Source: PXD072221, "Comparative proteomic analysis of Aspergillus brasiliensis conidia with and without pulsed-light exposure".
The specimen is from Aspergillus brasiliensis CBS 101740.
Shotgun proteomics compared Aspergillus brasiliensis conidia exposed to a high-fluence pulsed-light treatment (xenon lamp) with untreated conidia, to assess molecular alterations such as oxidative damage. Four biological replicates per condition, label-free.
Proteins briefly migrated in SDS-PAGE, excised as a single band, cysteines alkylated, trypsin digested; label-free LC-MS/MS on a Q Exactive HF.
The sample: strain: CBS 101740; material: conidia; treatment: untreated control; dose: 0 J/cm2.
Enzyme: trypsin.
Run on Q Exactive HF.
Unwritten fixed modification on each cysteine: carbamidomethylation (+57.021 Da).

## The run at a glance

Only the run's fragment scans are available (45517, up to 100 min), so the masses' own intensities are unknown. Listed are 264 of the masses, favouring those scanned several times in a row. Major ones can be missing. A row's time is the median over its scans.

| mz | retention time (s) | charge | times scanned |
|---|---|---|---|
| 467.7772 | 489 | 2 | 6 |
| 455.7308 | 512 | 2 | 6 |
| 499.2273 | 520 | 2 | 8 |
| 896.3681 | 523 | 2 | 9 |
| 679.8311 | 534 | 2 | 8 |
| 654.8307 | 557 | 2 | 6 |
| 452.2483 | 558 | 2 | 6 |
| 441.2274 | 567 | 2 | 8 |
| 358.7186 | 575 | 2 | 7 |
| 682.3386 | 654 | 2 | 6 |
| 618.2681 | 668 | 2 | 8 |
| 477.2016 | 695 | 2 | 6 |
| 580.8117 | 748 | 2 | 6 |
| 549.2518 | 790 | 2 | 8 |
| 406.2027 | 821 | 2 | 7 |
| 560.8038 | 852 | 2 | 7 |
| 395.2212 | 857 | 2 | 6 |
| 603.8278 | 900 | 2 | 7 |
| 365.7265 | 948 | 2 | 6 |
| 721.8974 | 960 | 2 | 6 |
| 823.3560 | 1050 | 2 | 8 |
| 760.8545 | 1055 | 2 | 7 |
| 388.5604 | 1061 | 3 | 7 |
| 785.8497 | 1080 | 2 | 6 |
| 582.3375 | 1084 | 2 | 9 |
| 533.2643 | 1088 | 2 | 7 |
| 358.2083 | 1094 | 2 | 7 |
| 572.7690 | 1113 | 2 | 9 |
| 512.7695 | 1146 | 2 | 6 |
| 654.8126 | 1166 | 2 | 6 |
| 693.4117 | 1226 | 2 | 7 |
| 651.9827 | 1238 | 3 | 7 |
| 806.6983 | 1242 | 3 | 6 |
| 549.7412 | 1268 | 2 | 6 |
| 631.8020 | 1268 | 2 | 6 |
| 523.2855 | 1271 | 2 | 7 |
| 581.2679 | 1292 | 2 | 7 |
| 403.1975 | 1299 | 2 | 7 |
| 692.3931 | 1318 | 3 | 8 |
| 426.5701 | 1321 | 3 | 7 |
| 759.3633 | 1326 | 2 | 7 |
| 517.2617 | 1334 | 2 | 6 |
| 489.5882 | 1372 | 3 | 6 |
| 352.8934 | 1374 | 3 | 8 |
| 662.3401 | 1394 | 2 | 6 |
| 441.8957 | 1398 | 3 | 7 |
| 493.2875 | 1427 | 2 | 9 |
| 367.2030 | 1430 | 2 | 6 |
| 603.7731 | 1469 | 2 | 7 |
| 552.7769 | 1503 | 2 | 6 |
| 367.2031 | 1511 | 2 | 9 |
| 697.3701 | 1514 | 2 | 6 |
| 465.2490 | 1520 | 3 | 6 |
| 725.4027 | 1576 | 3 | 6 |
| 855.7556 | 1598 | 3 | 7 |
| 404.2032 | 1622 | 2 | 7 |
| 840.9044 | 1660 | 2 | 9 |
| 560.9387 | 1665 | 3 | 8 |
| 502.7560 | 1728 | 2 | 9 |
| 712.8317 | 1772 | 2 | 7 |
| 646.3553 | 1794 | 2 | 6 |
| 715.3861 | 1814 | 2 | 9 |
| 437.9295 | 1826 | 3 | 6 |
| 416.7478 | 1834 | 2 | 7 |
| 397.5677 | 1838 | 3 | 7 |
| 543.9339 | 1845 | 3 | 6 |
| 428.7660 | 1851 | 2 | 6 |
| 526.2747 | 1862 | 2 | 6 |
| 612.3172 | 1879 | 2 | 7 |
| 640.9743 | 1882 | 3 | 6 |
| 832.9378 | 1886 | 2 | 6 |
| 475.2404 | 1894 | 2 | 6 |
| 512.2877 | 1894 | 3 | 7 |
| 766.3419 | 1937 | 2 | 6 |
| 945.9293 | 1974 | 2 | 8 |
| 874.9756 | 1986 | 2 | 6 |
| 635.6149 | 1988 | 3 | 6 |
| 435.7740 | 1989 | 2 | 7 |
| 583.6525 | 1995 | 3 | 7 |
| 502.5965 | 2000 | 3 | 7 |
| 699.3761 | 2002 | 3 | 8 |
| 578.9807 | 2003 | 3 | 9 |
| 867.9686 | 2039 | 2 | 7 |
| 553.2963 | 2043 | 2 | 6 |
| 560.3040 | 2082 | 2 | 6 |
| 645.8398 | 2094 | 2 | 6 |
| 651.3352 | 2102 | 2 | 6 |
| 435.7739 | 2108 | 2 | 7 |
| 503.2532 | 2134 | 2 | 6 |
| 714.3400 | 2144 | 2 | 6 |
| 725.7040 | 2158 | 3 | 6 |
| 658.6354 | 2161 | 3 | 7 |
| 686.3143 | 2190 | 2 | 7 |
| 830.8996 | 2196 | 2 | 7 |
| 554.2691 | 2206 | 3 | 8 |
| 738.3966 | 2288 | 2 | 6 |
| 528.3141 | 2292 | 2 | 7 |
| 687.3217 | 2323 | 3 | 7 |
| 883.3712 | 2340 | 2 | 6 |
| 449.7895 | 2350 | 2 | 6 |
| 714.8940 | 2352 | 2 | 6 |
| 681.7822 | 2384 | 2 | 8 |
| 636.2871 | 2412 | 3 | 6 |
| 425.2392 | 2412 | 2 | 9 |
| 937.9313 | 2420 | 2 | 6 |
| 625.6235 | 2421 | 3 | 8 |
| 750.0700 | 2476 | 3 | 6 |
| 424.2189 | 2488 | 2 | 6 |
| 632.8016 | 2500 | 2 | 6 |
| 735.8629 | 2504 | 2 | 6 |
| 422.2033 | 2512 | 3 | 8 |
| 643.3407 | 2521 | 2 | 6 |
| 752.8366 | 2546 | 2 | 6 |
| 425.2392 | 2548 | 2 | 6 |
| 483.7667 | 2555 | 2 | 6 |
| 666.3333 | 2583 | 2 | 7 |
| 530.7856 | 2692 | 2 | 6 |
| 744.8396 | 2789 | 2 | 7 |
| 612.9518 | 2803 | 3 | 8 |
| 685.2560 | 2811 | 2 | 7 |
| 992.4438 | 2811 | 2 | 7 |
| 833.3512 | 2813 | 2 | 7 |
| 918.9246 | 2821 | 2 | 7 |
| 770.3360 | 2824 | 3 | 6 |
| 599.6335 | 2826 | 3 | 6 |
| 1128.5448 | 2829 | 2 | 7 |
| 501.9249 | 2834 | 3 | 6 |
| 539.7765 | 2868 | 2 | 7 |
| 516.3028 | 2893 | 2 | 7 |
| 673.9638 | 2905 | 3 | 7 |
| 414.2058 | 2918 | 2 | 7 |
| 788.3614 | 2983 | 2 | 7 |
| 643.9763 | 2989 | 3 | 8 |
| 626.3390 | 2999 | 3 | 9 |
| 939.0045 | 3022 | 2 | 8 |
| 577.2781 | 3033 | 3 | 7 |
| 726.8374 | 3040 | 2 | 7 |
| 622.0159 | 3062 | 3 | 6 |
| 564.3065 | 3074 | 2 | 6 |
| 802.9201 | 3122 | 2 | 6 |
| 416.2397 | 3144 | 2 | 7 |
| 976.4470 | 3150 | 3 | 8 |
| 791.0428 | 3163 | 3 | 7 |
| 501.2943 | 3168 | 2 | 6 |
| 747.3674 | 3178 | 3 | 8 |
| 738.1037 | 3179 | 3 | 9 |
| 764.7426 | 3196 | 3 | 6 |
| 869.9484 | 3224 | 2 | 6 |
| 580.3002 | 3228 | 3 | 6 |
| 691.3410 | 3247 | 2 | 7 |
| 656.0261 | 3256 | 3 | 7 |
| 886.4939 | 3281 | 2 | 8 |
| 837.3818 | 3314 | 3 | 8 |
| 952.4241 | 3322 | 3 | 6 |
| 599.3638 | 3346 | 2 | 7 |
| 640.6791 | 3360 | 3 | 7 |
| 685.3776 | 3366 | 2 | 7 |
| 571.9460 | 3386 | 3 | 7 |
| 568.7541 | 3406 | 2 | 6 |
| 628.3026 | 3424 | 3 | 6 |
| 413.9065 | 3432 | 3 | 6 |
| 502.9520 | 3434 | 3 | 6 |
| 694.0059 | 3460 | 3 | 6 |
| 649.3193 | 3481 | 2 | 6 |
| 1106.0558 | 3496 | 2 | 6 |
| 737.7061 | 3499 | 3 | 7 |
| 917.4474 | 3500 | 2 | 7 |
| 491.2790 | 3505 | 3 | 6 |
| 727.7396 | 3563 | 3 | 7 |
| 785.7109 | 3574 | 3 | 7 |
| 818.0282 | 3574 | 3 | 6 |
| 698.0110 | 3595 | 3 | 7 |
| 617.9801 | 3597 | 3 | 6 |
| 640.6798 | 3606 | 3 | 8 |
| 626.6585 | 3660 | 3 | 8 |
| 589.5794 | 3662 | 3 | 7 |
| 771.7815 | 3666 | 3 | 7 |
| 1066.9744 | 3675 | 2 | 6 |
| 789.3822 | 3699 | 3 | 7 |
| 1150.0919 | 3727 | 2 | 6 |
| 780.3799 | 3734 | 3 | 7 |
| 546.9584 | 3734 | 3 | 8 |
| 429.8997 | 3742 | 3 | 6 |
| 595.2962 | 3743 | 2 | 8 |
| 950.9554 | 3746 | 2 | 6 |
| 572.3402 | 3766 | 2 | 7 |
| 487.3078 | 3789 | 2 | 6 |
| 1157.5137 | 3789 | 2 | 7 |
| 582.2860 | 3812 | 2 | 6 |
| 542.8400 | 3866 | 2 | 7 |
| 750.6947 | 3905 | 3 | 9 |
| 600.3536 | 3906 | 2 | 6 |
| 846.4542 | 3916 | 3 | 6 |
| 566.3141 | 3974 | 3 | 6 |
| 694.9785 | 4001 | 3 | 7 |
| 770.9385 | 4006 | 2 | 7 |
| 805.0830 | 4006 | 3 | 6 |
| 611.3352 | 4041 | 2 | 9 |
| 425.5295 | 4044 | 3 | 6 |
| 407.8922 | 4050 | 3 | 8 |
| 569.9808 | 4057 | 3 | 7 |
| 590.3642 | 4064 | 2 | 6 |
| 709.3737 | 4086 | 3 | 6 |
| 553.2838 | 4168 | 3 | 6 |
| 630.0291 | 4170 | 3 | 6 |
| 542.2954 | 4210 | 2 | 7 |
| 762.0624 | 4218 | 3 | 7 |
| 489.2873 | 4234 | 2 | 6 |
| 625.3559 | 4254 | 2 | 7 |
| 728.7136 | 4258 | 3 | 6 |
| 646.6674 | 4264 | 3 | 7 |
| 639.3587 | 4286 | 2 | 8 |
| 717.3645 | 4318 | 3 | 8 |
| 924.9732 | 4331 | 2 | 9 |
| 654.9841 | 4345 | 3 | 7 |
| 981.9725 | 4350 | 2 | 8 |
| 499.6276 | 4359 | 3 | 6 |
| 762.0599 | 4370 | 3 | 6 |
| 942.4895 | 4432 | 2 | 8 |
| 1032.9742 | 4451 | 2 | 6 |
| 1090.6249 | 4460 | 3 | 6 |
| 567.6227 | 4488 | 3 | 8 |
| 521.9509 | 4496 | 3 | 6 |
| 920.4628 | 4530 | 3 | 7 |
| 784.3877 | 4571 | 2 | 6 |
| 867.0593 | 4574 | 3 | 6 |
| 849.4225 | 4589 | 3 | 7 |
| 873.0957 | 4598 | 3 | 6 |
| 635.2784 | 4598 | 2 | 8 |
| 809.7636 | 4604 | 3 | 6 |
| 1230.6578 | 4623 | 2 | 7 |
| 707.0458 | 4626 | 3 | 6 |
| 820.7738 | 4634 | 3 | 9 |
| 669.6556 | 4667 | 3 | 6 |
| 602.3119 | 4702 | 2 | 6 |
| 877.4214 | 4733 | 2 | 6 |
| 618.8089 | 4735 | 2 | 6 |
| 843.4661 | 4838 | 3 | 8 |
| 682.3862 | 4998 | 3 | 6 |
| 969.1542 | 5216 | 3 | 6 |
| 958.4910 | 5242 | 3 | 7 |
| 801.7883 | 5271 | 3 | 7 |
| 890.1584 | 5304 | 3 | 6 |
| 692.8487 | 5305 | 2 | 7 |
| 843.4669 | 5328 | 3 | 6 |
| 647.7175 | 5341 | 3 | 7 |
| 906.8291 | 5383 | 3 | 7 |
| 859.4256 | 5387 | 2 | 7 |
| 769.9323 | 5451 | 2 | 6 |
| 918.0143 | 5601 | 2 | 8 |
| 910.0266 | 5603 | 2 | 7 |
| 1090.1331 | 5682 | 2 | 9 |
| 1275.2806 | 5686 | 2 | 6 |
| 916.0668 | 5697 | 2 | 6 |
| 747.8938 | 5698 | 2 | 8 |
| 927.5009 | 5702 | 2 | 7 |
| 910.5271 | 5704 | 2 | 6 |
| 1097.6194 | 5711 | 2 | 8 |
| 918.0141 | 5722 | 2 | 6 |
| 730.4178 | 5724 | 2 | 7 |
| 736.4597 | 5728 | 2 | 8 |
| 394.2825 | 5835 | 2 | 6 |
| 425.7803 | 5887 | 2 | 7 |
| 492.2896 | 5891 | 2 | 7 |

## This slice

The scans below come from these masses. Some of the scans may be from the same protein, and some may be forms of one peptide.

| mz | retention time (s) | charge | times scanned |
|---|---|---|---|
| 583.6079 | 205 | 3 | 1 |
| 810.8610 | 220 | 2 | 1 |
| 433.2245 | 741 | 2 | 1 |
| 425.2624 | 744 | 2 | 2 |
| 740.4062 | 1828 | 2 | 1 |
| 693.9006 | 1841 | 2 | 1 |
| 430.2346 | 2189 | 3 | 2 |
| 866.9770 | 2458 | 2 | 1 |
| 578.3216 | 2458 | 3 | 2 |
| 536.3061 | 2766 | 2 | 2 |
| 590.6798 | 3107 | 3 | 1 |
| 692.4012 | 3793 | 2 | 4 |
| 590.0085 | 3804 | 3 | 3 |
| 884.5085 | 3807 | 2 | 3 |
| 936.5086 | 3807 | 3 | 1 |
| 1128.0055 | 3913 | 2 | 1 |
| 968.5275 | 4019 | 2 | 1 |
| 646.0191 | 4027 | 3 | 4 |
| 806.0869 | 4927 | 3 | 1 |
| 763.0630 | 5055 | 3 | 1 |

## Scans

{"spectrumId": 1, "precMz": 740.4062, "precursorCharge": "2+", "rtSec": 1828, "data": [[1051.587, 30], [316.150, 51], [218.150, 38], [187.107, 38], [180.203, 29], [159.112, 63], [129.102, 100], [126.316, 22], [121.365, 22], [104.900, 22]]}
Candidate sequences: {"SVELYKQTIAEAK": "high"}
Annotated peaks: y2 at 218.150, y9 at 1051.587, b2 at 187.107, b3 at 316.150, y1-H2O at 129.102, a2 at 159.112

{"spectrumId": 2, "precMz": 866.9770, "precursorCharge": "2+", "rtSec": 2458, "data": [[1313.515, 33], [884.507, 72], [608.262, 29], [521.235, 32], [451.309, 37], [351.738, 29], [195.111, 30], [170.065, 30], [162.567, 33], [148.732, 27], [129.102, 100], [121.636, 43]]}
Candidate sequences: {"NDKYSLKPVVAELEK": "low"}
Annotated peaks: y8 at 884.507, b4 at 521.235, b5 at 608.262, y1-H2O at 129.102

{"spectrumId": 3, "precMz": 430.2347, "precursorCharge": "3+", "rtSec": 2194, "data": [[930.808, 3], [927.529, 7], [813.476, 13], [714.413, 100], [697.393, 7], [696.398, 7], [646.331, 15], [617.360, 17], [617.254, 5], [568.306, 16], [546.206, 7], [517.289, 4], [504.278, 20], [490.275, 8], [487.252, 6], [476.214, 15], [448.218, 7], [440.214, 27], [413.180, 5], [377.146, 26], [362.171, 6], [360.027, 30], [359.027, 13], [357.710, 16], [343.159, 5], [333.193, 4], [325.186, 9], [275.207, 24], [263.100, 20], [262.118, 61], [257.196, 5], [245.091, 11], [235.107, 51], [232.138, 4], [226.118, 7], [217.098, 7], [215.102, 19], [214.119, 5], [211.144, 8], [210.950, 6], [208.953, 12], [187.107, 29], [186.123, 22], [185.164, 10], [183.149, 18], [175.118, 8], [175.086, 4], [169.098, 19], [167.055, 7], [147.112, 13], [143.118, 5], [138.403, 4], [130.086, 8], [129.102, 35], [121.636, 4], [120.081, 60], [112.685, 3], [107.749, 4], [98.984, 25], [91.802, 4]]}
Candidate sequences: {"VDFNVPLNDKK": "very high"}
Annotated peaks: y1 at 147.112, y2 at 275.207, y4 at 504.278, y5 at 617.360, y6 at 714.413, y6++ at 357.710, y7 at 813.476, y8 at 927.529, b2 at 215.102, b3 at 362.171, b4 at 476.214, y1-H2O at 129.102, y1-NH3 at 130.086, y2-H2O at 257.196, y4-NH3 at 487.252, y6-H2O at 696.398, a2 at 187.107, a4 at 448.218, internal PL-CO at 183.149, internal NV-CO at 186.123, internal PL at 211.144, internal NV at 214.119, internal DF-CO at 235.107, internal FN at 262.118, internal DF at 263.100, internal PLN at 325.186, internal LND at 343.159, internal DFN at 377.146, internal PLND at 440.214, internal PLNDK at 568.306, immonium F at 120.081

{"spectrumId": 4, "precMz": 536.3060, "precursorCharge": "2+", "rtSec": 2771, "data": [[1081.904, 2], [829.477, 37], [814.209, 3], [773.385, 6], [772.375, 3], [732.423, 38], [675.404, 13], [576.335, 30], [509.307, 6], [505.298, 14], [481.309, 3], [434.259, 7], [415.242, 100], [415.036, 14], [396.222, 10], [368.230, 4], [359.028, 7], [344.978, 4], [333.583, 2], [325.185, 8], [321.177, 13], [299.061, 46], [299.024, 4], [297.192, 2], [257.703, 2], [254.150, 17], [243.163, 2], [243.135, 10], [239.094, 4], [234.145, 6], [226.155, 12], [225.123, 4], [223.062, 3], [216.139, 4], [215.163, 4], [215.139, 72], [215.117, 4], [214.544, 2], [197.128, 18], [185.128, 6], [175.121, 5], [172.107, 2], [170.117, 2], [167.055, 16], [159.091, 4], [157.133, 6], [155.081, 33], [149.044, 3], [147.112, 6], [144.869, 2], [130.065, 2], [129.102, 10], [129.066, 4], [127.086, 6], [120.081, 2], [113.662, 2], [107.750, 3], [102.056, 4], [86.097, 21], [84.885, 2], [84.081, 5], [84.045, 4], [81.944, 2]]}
Candidate sequences: {"ELPGVAALSSK": "very high"}
Annotated peaks: y1 at 147.112, y2 at 234.145, y3 at 321.177, y4 at 434.259, y5 at 505.298, y6 at 576.335, y7 at 675.404, y8 at 732.423, y9 at 829.477, y9++ at 415.242, b2 at 243.135, y1-H2O at 129.102, b2-H2O at 225.123, a1 at 102.056, a2 at 215.139, internal PG-CO at 127.086, internal PG at 155.081, internal AL-CO at 157.133, internal AL at 185.128, internal PGV at 254.150, internal PGVA at 325.185, internal PGVAA at 396.222, internal PGVAAL at 509.307, immonium E-H2O at 84.045, immonium K-NH3 at 84.081, immonium L/I at 86.097

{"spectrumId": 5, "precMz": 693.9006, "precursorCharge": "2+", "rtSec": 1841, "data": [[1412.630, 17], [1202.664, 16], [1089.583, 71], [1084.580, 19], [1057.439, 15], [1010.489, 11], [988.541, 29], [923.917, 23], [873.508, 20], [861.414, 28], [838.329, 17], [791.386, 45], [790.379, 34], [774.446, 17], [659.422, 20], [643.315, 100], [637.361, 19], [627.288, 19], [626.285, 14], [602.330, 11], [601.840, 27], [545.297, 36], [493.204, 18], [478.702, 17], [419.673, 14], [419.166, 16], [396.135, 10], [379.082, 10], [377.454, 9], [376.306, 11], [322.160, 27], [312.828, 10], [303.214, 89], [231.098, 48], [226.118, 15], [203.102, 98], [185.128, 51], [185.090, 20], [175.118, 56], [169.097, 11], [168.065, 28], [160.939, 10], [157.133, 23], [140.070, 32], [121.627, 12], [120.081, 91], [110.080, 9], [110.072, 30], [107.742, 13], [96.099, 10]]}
Candidate sequences: {"LAITDVDLKDKR": "very high"}
Annotated peaks: y1 at 175.118, y2 at 303.214, y5 at 659.422, y6 at 774.446, y7 at 873.508, y8 at 988.541, y9 at 1089.583, y9++ at 545.297, y10 at 1202.664, y10++ at 601.840, y11++ at 637.361, b2 at 185.128, b10 at 1084.580, a2 at 157.133

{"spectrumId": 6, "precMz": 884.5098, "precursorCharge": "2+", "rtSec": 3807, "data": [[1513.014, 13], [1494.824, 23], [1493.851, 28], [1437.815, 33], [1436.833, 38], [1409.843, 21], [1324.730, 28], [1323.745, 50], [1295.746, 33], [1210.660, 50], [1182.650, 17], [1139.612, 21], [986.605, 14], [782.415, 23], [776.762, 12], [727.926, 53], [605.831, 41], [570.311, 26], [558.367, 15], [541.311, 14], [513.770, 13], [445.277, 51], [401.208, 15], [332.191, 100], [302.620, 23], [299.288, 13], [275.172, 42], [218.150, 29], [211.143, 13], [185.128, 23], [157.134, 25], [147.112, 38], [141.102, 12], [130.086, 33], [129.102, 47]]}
Candidate sequences: {"ALESPQRPFLAILGGAK": "very high"}
Annotated peaks: y1 at 147.112, y2 at 218.150, y3 at 275.172, y4 at 332.191, y5 at 445.277, y6 at 558.367, y10 at 986.605, y14++ at 727.926, b2 at 185.128, b4 at 401.208, b7 at 782.415, b9++ at 513.770, b10 at 1139.612, b10++ at 570.311, b11 at 1210.660, b11++ at 605.831, b12 at 1323.745, b13 at 1436.833, b14 at 1493.851, y1-H2O at 129.102, y1-NH3 at 130.086, y14-NH3 at 1437.815, a2 at 157.134, a12 at 1295.746

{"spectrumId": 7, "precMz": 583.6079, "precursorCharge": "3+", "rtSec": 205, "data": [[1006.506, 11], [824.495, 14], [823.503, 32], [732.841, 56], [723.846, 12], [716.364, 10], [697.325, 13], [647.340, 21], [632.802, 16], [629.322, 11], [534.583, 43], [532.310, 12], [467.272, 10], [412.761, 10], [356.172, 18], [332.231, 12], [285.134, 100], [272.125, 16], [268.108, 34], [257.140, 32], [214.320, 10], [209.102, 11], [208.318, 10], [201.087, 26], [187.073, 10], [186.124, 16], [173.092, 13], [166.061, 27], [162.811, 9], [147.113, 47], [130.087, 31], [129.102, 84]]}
Candidate sequences: {"FHAEEEGSSKDAEGKK": "very high"}
Annotated peaks: y1 at 147.113, y3 at 332.231, y5 at 532.310, y6 at 647.340, y10 at 1006.506, y12++ at 632.802, y13++ at 697.325, y14++ at 732.841, y15+++ at 534.583, b2 at 285.134, b3 at 356.172, y1-H2O at 129.102, y1-NH3 at 130.087, y6-H2O at 629.322, y14-H2O++ at 723.846, a2 at 257.140, internal AE-CO at 173.092, internal GK at 186.124, internal EG at 187.073, internal AE at 201.087, internal HA at 209.102

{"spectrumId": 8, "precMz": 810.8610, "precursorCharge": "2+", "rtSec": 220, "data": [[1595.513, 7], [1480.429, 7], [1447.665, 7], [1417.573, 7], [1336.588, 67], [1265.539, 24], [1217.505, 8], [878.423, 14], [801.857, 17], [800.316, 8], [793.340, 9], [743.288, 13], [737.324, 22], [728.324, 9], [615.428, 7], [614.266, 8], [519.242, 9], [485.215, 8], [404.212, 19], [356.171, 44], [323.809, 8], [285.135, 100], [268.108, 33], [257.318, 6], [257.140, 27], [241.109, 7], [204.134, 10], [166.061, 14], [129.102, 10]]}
Against scan 7, the neutral mass is about 128.09 Da lighter. Shared peaks include scan 7's b2 and b3. Shifted by that mass: scan 7's y3 to 204.134 (y2 here), y5 to 404.212 (y4 here), y6 to 519.242 (y5 here), y10 to 878.423 (y9 here).
Candidate sequences: {"FHAEEEGSSKDAEGK": "very high"}
Annotated peaks: y2 at 204.134, y4 at 404.212, y5 at 519.242, y9 at 878.423, y12 at 1265.539, y13 at 1336.588, y14++ at 737.324, b2 at 285.135, b3 at 356.171, b4 at 485.215, b5 at 614.266, b6 at 743.288, b7 at 800.316, b11 at 1217.505, b13 at 1417.573, y1-H2O at 129.102, y14-H2O++ at 728.324, a2 at 257.140, p-H2O++ at 801.857

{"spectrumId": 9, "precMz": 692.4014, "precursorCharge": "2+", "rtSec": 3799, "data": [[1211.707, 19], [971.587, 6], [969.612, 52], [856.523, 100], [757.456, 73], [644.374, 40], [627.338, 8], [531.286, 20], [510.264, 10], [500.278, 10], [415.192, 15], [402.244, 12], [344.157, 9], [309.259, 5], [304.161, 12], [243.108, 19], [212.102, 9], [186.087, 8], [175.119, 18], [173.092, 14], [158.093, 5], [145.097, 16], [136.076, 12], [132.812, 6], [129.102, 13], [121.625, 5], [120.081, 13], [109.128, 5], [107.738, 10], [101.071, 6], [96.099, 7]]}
Candidate sequences: {"ATGGQIVLLENLR": "very high"}
Annotated peaks: y1 at 175.119, y3 at 402.244, y4 at 531.286, y5 at 644.374, y6 at 757.456, y7 at 856.523, y8 at 969.612, y11 at 1211.707, b2 at 173.092, b5 at 415.192, b7 at 627.338, y1-NH3 at 158.093, b3-H2O at 212.102, b6-H2O at 510.264, a2 at 145.097, internal GQ at 186.087, internal GGQ at 243.108, internal TGGQ at 344.157, immonium Q at 101.071

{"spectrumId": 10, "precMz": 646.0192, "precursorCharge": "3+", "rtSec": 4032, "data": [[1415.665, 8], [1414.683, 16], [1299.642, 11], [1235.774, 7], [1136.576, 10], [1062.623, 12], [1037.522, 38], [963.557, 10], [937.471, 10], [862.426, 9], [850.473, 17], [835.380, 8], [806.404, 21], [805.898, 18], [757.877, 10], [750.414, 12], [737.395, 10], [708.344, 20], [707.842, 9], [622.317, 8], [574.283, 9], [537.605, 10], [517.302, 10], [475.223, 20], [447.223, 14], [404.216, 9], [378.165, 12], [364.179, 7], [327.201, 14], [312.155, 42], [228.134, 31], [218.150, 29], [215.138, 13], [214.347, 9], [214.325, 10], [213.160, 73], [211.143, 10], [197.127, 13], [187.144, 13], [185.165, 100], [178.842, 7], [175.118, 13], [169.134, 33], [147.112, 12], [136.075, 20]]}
Candidate sequences: {"IVLPVDYVTADKFAADAK": "very high"}
Annotated peaks: y1 at 147.112, y2 at 218.150, y4 at 404.216, y6 at 622.317, y7 at 750.414, y10 at 1037.522, y11 at 1136.576, y12 at 1299.642, y13 at 1414.683, y13++ at 707.842, y15++ at 805.898, y15+++ at 537.605, b2 at 213.160, a2 at 185.165, internal PV-CO at 169.134, internal PV at 197.127, internal LP at 211.143, internal PVD at 312.155, internal VDY at 378.165, internal PVDYV at 574.283, immonium Y at 136.075, y15++ isotope at 806.404

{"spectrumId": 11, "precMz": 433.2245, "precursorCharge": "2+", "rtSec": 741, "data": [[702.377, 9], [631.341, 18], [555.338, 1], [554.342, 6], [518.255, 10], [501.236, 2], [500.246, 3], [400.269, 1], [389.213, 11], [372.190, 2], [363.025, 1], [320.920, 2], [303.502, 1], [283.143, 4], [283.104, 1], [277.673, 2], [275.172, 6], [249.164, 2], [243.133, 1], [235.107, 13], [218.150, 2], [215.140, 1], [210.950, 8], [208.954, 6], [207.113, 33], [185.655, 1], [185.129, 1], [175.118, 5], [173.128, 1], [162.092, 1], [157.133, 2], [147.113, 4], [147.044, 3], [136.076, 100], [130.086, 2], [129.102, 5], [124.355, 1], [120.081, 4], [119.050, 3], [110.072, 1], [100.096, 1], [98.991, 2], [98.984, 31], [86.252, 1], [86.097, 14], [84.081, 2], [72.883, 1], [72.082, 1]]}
Candidate sequences: {"YAIENGAK": "very high"}
Annotated peaks: y1 at 147.113, y2 at 218.150, y3 at 275.172, y4 at 389.213, y5 at 518.255, y6 at 631.341, y7 at 702.377, b2 at 235.107, y1-H2O at 129.102, y1-NH3 at 130.086, y4-NH3 at 372.190, y5-H2O at 500.246, a2 at 207.113, internal AI-CO at 157.133, internal AI at 185.129, internal IE-CO at 215.140, internal IE at 243.133, immonium K-NH3 at 84.081, immonium L/I at 86.097, immonium Y at 136.076

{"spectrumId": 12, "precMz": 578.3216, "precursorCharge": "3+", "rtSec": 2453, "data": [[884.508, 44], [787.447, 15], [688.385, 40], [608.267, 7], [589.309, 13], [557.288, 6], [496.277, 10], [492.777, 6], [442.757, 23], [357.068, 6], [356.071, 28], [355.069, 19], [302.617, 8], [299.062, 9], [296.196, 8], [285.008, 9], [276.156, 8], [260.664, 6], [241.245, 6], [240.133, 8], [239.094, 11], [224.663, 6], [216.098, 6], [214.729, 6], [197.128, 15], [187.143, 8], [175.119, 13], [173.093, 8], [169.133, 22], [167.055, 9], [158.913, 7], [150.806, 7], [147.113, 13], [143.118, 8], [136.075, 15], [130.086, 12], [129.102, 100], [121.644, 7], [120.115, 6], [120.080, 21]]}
Candidate sequences: {"NDKYSLKPVVAELEK": "very high"}
Annotated peaks: y1 at 147.113, y2 at 276.156, y5 at 589.309, y6 at 688.385, y7 at 787.447, y8 at 884.508, y8++ at 442.757, b5 at 608.267, y1-H2O at 129.102, y1-NH3 at 130.086, internal PVV at 296.196, internal PVVAE at 496.277, immonium Y at 136.075

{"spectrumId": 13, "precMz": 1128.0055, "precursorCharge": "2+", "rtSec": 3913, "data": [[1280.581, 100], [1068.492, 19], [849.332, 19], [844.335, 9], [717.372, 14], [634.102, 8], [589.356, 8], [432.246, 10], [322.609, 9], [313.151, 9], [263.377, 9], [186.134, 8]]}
Candidate sequences: {"TGTATDEEGIPDGYMGLDVGEK": "low"}
Annotated peaks: y4 at 432.246, y7 at 717.372, y10 at 1068.492, y12 at 1280.581, b4-H2O at 313.151, b9-H2O at 844.335

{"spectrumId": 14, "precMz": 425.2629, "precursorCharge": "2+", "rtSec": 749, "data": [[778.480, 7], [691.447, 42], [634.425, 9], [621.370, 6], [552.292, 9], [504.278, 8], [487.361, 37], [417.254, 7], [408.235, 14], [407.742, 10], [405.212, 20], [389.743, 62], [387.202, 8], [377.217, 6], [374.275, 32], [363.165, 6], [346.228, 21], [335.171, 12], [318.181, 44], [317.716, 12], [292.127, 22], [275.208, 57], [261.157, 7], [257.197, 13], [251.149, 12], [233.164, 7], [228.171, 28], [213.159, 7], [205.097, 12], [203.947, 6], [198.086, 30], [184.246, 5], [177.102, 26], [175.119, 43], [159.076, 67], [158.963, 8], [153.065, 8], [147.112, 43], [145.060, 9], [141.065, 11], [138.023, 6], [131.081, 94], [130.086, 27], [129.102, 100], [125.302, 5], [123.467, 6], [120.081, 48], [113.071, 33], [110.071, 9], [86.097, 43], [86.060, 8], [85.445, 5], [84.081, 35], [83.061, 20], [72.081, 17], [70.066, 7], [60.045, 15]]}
Candidate sequences: {"ASGFLVKK": "very high"}
Annotated peaks: y1 at 147.112, y2 at 275.208, y3 at 374.275, y4 at 487.361, y5 at 634.425, y5++ at 317.716, y6 at 691.447, y6++ at 346.228, y7 at 778.480, y7++ at 389.743, b2 at 159.076, b4 at 363.165, y1-H2O at 129.102, y1-NH3 at 130.086, y2-H2O at 257.197, b2-H2O at 141.065, b3-H2O at 198.086, a2 at 131.081, a4 at 335.171, internal SG at 145.060, internal GF-CO at 177.102, internal GF at 205.097, internal LV at 213.159, internal VK at 228.171, internal FL-CO at 233.164, internal FL at 261.157, internal SGF at 292.127, internal GFL at 318.181, internal SGFL at 405.212, immonium S at 60.045, immonium V at 72.081, immonium K-NH3 at 84.081, immonium L/I at 86.097, immonium F at 120.081

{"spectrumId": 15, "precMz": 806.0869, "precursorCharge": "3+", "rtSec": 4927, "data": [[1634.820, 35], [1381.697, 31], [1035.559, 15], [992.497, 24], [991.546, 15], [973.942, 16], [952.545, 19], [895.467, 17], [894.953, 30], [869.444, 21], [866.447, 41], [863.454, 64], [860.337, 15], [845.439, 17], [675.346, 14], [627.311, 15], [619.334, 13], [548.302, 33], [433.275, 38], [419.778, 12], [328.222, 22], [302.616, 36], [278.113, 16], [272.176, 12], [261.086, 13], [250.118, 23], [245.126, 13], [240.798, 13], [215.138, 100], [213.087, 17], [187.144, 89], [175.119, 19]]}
Candidate sequences: {"TILWNGPPGVFELEPFAN(+0.98)GTKK": "very high"}
Annotated peaks: y4 at 433.275, y5 at 548.302, y6 at 619.334, y8 at 863.454, y9 at 992.497, y12 at 1381.697, y15 at 1634.820, y16++ at 866.447, y17++ at 894.953, b2 at 215.138, b3 at 328.222, b10 at 1035.559, y8-H2O at 845.439, a2 at 187.144, internal PF at 245.126, internal PPGVFE at 627.311

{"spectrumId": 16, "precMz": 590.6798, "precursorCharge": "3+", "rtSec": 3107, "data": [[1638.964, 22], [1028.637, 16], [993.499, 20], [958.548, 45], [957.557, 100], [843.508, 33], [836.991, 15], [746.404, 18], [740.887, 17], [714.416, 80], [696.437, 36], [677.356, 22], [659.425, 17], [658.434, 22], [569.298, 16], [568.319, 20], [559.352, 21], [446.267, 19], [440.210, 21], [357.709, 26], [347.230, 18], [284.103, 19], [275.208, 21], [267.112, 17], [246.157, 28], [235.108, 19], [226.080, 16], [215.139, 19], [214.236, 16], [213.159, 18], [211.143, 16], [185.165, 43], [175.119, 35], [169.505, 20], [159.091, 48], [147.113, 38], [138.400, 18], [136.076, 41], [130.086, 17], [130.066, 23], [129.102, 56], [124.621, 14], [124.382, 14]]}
Against scan 3, the neutral mass is about 481.34 Da heavier. Recurring here: scan 3's y1, y2, y6 and y6++. Shifted by that mass: scan 3's b2 to 696.437 (b6 here), b3 to 843.508 (b7 here), b4 to 957.557 (b8 here).
Candidate sequences: {"VLIRVDFNVPLNDKK": "very high"}
Annotated peaks: y1 at 147.113, y2 at 275.208, y6 at 714.416, y6++ at 357.709, b2 at 213.159, b6 at 696.437, b7 at 843.508, b8 at 957.557, y1-H2O at 129.102, y1-NH3 at 130.086, a2 at 185.165

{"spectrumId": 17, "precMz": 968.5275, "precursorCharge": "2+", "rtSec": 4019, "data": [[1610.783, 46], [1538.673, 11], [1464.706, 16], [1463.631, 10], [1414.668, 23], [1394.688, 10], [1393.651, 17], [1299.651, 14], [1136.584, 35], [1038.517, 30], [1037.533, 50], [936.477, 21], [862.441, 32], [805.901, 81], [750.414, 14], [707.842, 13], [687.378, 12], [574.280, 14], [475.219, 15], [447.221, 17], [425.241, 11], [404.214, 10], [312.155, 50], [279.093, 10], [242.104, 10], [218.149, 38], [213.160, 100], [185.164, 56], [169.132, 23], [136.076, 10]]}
Same neutral mass as scan 10, at another charge and at about the same time. Recurring here: scan 10's y4, y7, y10, y11, y12, y13, y13++ and y15++.
Candidate sequences: {"IVLPVDYVTADKFAADAK": "very high"}
Annotated peaks: y2 at 218.149, y4 at 404.214, y7 at 750.414, y9 at 936.477, y10 at 1037.533, y11 at 1136.584, y12 at 1299.651, y13 at 1414.668, y13++ at 707.842, y15 at 1610.783, y15++ at 805.901, y16++ at 862.441, b2 at 213.160, a2 at 185.164, internal DY at 279.093, internal PVD at 312.155, internal PVDY at 475.219, internal PVDYV at 574.280, immonium Y at 136.076

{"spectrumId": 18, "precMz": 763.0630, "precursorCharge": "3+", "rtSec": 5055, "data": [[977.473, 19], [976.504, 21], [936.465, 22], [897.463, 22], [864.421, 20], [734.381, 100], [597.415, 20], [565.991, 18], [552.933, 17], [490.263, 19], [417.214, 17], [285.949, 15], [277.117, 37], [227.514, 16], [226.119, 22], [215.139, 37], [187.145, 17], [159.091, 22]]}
Against scan 15, the neutral mass is about 129.07 Da lighter. Recurring here: scan 15's b2. Shifted by that mass: scan 15's y6 to 490.263 (y5 here), y8 to 734.381 (y7 here).
Candidate sequences: {"TILWNGPPGVFELEPFANGTK": "low"}
Annotated peaks: y5 at 490.263, y7 at 734.381, y9 at 976.504, b2 at 215.139, a2 at 187.145, internal FE at 277.117, immonium W at 159.091

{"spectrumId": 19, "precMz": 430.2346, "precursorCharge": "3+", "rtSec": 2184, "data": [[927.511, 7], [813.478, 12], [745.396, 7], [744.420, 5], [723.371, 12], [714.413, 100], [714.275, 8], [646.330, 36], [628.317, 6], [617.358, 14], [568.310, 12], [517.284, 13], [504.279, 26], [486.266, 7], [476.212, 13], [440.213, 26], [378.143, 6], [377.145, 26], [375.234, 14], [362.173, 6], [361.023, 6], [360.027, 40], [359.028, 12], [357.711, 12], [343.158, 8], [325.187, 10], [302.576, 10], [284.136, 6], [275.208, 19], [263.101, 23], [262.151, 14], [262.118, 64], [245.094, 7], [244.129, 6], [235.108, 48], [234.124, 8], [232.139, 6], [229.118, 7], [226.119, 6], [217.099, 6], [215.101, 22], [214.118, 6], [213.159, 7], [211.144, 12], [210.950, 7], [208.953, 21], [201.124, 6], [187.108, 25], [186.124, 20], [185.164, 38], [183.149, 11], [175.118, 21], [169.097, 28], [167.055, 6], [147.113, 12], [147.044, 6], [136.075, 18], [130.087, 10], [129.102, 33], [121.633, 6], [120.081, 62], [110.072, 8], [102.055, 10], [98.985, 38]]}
The same precursor as scan 3 and at about the same time. Shared peaks include scan 3's y1, y2, y4, y5, y6, y6++, y7 and y8.
Candidate sequences: {"VDFNVPLNDKK": "very high"}
Annotated peaks: y1 at 147.113, y2 at 275.208, y4 at 504.279, y5 at 617.358, y6 at 714.413, y6++ at 357.711, y7 at 813.478, y8 at 927.511, b2 at 215.101, b3 at 362.173, b4 at 476.212, y1-H2O at 129.102, y1-NH3 at 130.087, y4-H2O at 486.266, y4-NH3++ at 244.129, a2 at 187.108, internal PLN at 325.187, internal LND at 343.158, internal DFN at 377.145, internal PLND at 440.213, internal PLNDK at 568.310, immonium F at 120.081

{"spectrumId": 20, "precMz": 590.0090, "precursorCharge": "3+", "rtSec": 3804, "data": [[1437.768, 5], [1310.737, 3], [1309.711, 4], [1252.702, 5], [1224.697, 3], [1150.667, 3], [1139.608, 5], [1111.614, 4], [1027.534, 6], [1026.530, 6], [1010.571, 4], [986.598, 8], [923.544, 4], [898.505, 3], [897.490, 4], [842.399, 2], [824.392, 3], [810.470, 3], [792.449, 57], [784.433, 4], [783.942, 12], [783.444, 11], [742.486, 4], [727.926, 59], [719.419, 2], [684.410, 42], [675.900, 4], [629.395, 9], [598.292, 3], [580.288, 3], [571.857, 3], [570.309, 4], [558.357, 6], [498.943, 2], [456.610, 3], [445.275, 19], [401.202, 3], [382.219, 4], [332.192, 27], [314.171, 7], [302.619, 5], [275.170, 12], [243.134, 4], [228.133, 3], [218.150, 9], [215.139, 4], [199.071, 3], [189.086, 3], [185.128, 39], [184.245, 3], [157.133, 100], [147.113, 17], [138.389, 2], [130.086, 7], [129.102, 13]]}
Same neutral mass as scan 6, at another charge and at about the same time. Recurring here: that scan's y1, y2, y3, y4, y5, y6, y10 and y14++.
Candidate sequences: {"ALESPQRPFLAILGGAK": "very high"}
Annotated peaks: y1 at 147.113, y2 at 218.150, y3 at 275.170, y4 at 332.192, y5 at 445.275, y6 at 558.357, y7 at 629.395, y8 at 742.486, y10 at 986.598, y11++ at 571.857, y13++ at 684.410, y14++ at 727.926, y15++ at 792.449, b2 at 185.128, b3 at 314.171, b4 at 401.202, b9 at 1026.530, b10 at 1139.608, b10++ at 570.309, y1-H2O at 129.102, y1-NH3 at 130.086, y13-NH3++ at 675.900, y14-NH3++ at 719.419, y15-H2O++ at 783.444, y15-NH3++ at 783.942, a2 at 157.133, internal LE-CO at 215.139, internal LGG at 228.133, internal LE at 243.134, internal PQR at 382.219, b9 isotope at 1027.534

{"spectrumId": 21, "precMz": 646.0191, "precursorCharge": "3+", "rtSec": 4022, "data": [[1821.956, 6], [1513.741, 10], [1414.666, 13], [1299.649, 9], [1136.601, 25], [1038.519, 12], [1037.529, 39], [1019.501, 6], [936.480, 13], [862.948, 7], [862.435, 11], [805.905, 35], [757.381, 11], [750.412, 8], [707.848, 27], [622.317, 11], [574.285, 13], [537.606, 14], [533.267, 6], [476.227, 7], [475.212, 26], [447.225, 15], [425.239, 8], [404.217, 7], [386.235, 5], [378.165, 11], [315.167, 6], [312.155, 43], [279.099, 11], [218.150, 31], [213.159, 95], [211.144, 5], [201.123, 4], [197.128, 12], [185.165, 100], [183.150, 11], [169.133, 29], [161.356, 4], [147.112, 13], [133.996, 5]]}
The same precursor as scan 10 and at about the same time. Recurring here: scan 10's y7, y10, y11, y12, y13, y13++, y15++ and y15+++.
Candidate sequences: {"IVLPVDYVTADKFAADAK": "very high"}
Annotated peaks: y1 at 147.112, y2 at 218.150, y4 at 404.217, y6 at 622.317, y7 at 750.412, y9 at 936.480, y10 at 1037.529, y11 at 1136.601, y12 at 1299.649, y13 at 1414.666, y13++ at 707.848, y14 at 1513.741, y14++ at 757.381, y15++ at 805.905, y15+++ at 537.606, y16++ at 862.435, b2 at 213.159, y2-NH3 at 201.123, y3-H2O at 315.167, y10-H2O at 1019.501, a2 at 185.165, internal PV-CO at 169.133, internal LP-CO at 183.150, internal PV at 197.128, internal LP at 211.144, internal DY at 279.099, internal PVD at 312.155, internal VDY at 378.165, internal LPVD at 425.239, internal PVDYV at 574.285

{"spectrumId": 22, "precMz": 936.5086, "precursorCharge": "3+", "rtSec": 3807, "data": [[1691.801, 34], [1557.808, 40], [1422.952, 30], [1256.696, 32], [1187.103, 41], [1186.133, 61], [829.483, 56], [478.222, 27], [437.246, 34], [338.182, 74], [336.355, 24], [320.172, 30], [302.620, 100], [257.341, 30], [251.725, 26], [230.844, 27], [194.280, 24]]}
Candidate sequences: {"LSHVSTGGGASLELLEGKELPGVAALSSK": "low"}
Annotated peaks: y9 at 829.483, y13 at 1256.696, y25++ at 1186.133, b3 at 338.182, b4 at 437.246, b3-H2O at 320.172

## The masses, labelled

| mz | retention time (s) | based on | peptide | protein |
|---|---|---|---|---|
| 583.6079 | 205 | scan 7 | FHAEEEGSSKDAEGKK | Phosphoglycerate kinase (A0A1L9UQT3) |
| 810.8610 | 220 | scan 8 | FHAEEEGSSKDAEGK | Phosphoglycerate kinase (A0A1L9UQT3) |
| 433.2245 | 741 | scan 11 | YAIENGAK | Phosphoglycerate kinase (A0A1L9UQT3) |
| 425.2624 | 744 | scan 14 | ASGFLVKK | Phosphoglycerate kinase (A0A1L9UQT3) |
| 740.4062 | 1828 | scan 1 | SVELYKQTIAEAK | Phosphoglycerate kinase (A0A1L9UQT3) |
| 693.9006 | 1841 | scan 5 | LAITDVDLKDKR | Phosphoglycerate kinase (A0A1L9UQT3) |
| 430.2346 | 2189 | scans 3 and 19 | VDFNVPLNDKK | Phosphoglycerate kinase (A0A1L9UQT3) |
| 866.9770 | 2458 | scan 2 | NDKYSLKPVVAELEK (uncertain) | Phosphoglycerate kinase (A0A1L9UQT3), if the peptide is right |
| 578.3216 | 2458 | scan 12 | NDKYSLKPVVAELEK | Phosphoglycerate kinase (A0A1L9UQT3) |
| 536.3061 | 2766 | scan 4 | ELPGVAALSSK | Phosphoglycerate kinase (A0A1L9UQT3) |
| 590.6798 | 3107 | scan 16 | VLIRVDFNVPLNDKK | Phosphoglycerate kinase (A0A1L9UQT3) |
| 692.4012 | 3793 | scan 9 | ATGGQIVLLENLR | Phosphoglycerate kinase (A0A1L9UQT3) |
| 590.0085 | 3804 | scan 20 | ALESPQRPFLAILGGAK | Phosphoglycerate kinase (A0A1L9UQT3) |
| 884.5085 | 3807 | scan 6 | ALESPQRPFLAILGGAK | Phosphoglycerate kinase (A0A1L9UQT3) |
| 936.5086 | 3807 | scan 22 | LSHVSTGGGASLELLEGKELPGVAALSSK (uncertain) | Phosphoglycerate kinase (A0A1L9UQT3), if the peptide is right |
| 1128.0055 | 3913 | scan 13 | TGTATDEEGIPDGYMGLDVGEK (uncertain) | Phosphoglycerate kinase (A0A1L9UQT3), if the peptide is right |
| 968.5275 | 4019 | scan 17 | IVLPVDYVTADKFAADAK | Phosphoglycerate kinase (A0A1L9UQT3) |
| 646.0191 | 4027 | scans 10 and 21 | IVLPVDYVTADKFAADAK | Phosphoglycerate kinase (A0A1L9UQT3) |
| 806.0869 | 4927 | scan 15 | TILWNGPPGVFELEPFAN(+0.98)GTKK | Phosphoglycerate kinase (A0A1L9UQT3) |
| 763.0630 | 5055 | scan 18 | TILWNGPPGVFELEPFANGTK (uncertain) | Phosphoglycerate kinase (A0A1L9UQT3), if the peptide is right |

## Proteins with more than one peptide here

- Scans 1, 3, 4, 5, 6, 7, 8, 9, 10, 11, 12, 14, 15, 16, 17, 19, 20 and 21: 14 peptides of Phosphoglycerate kinase (ASPBRDRAFT_121608, A0A1L9UQT3). These scans cover residues 7-33, 50-57, 73-87, 111-139, 185-192, 200-216, 280-297, 320-354 and 407-417 of its 417 residues. Scans 2, 13, 18 and 22 may belong here too.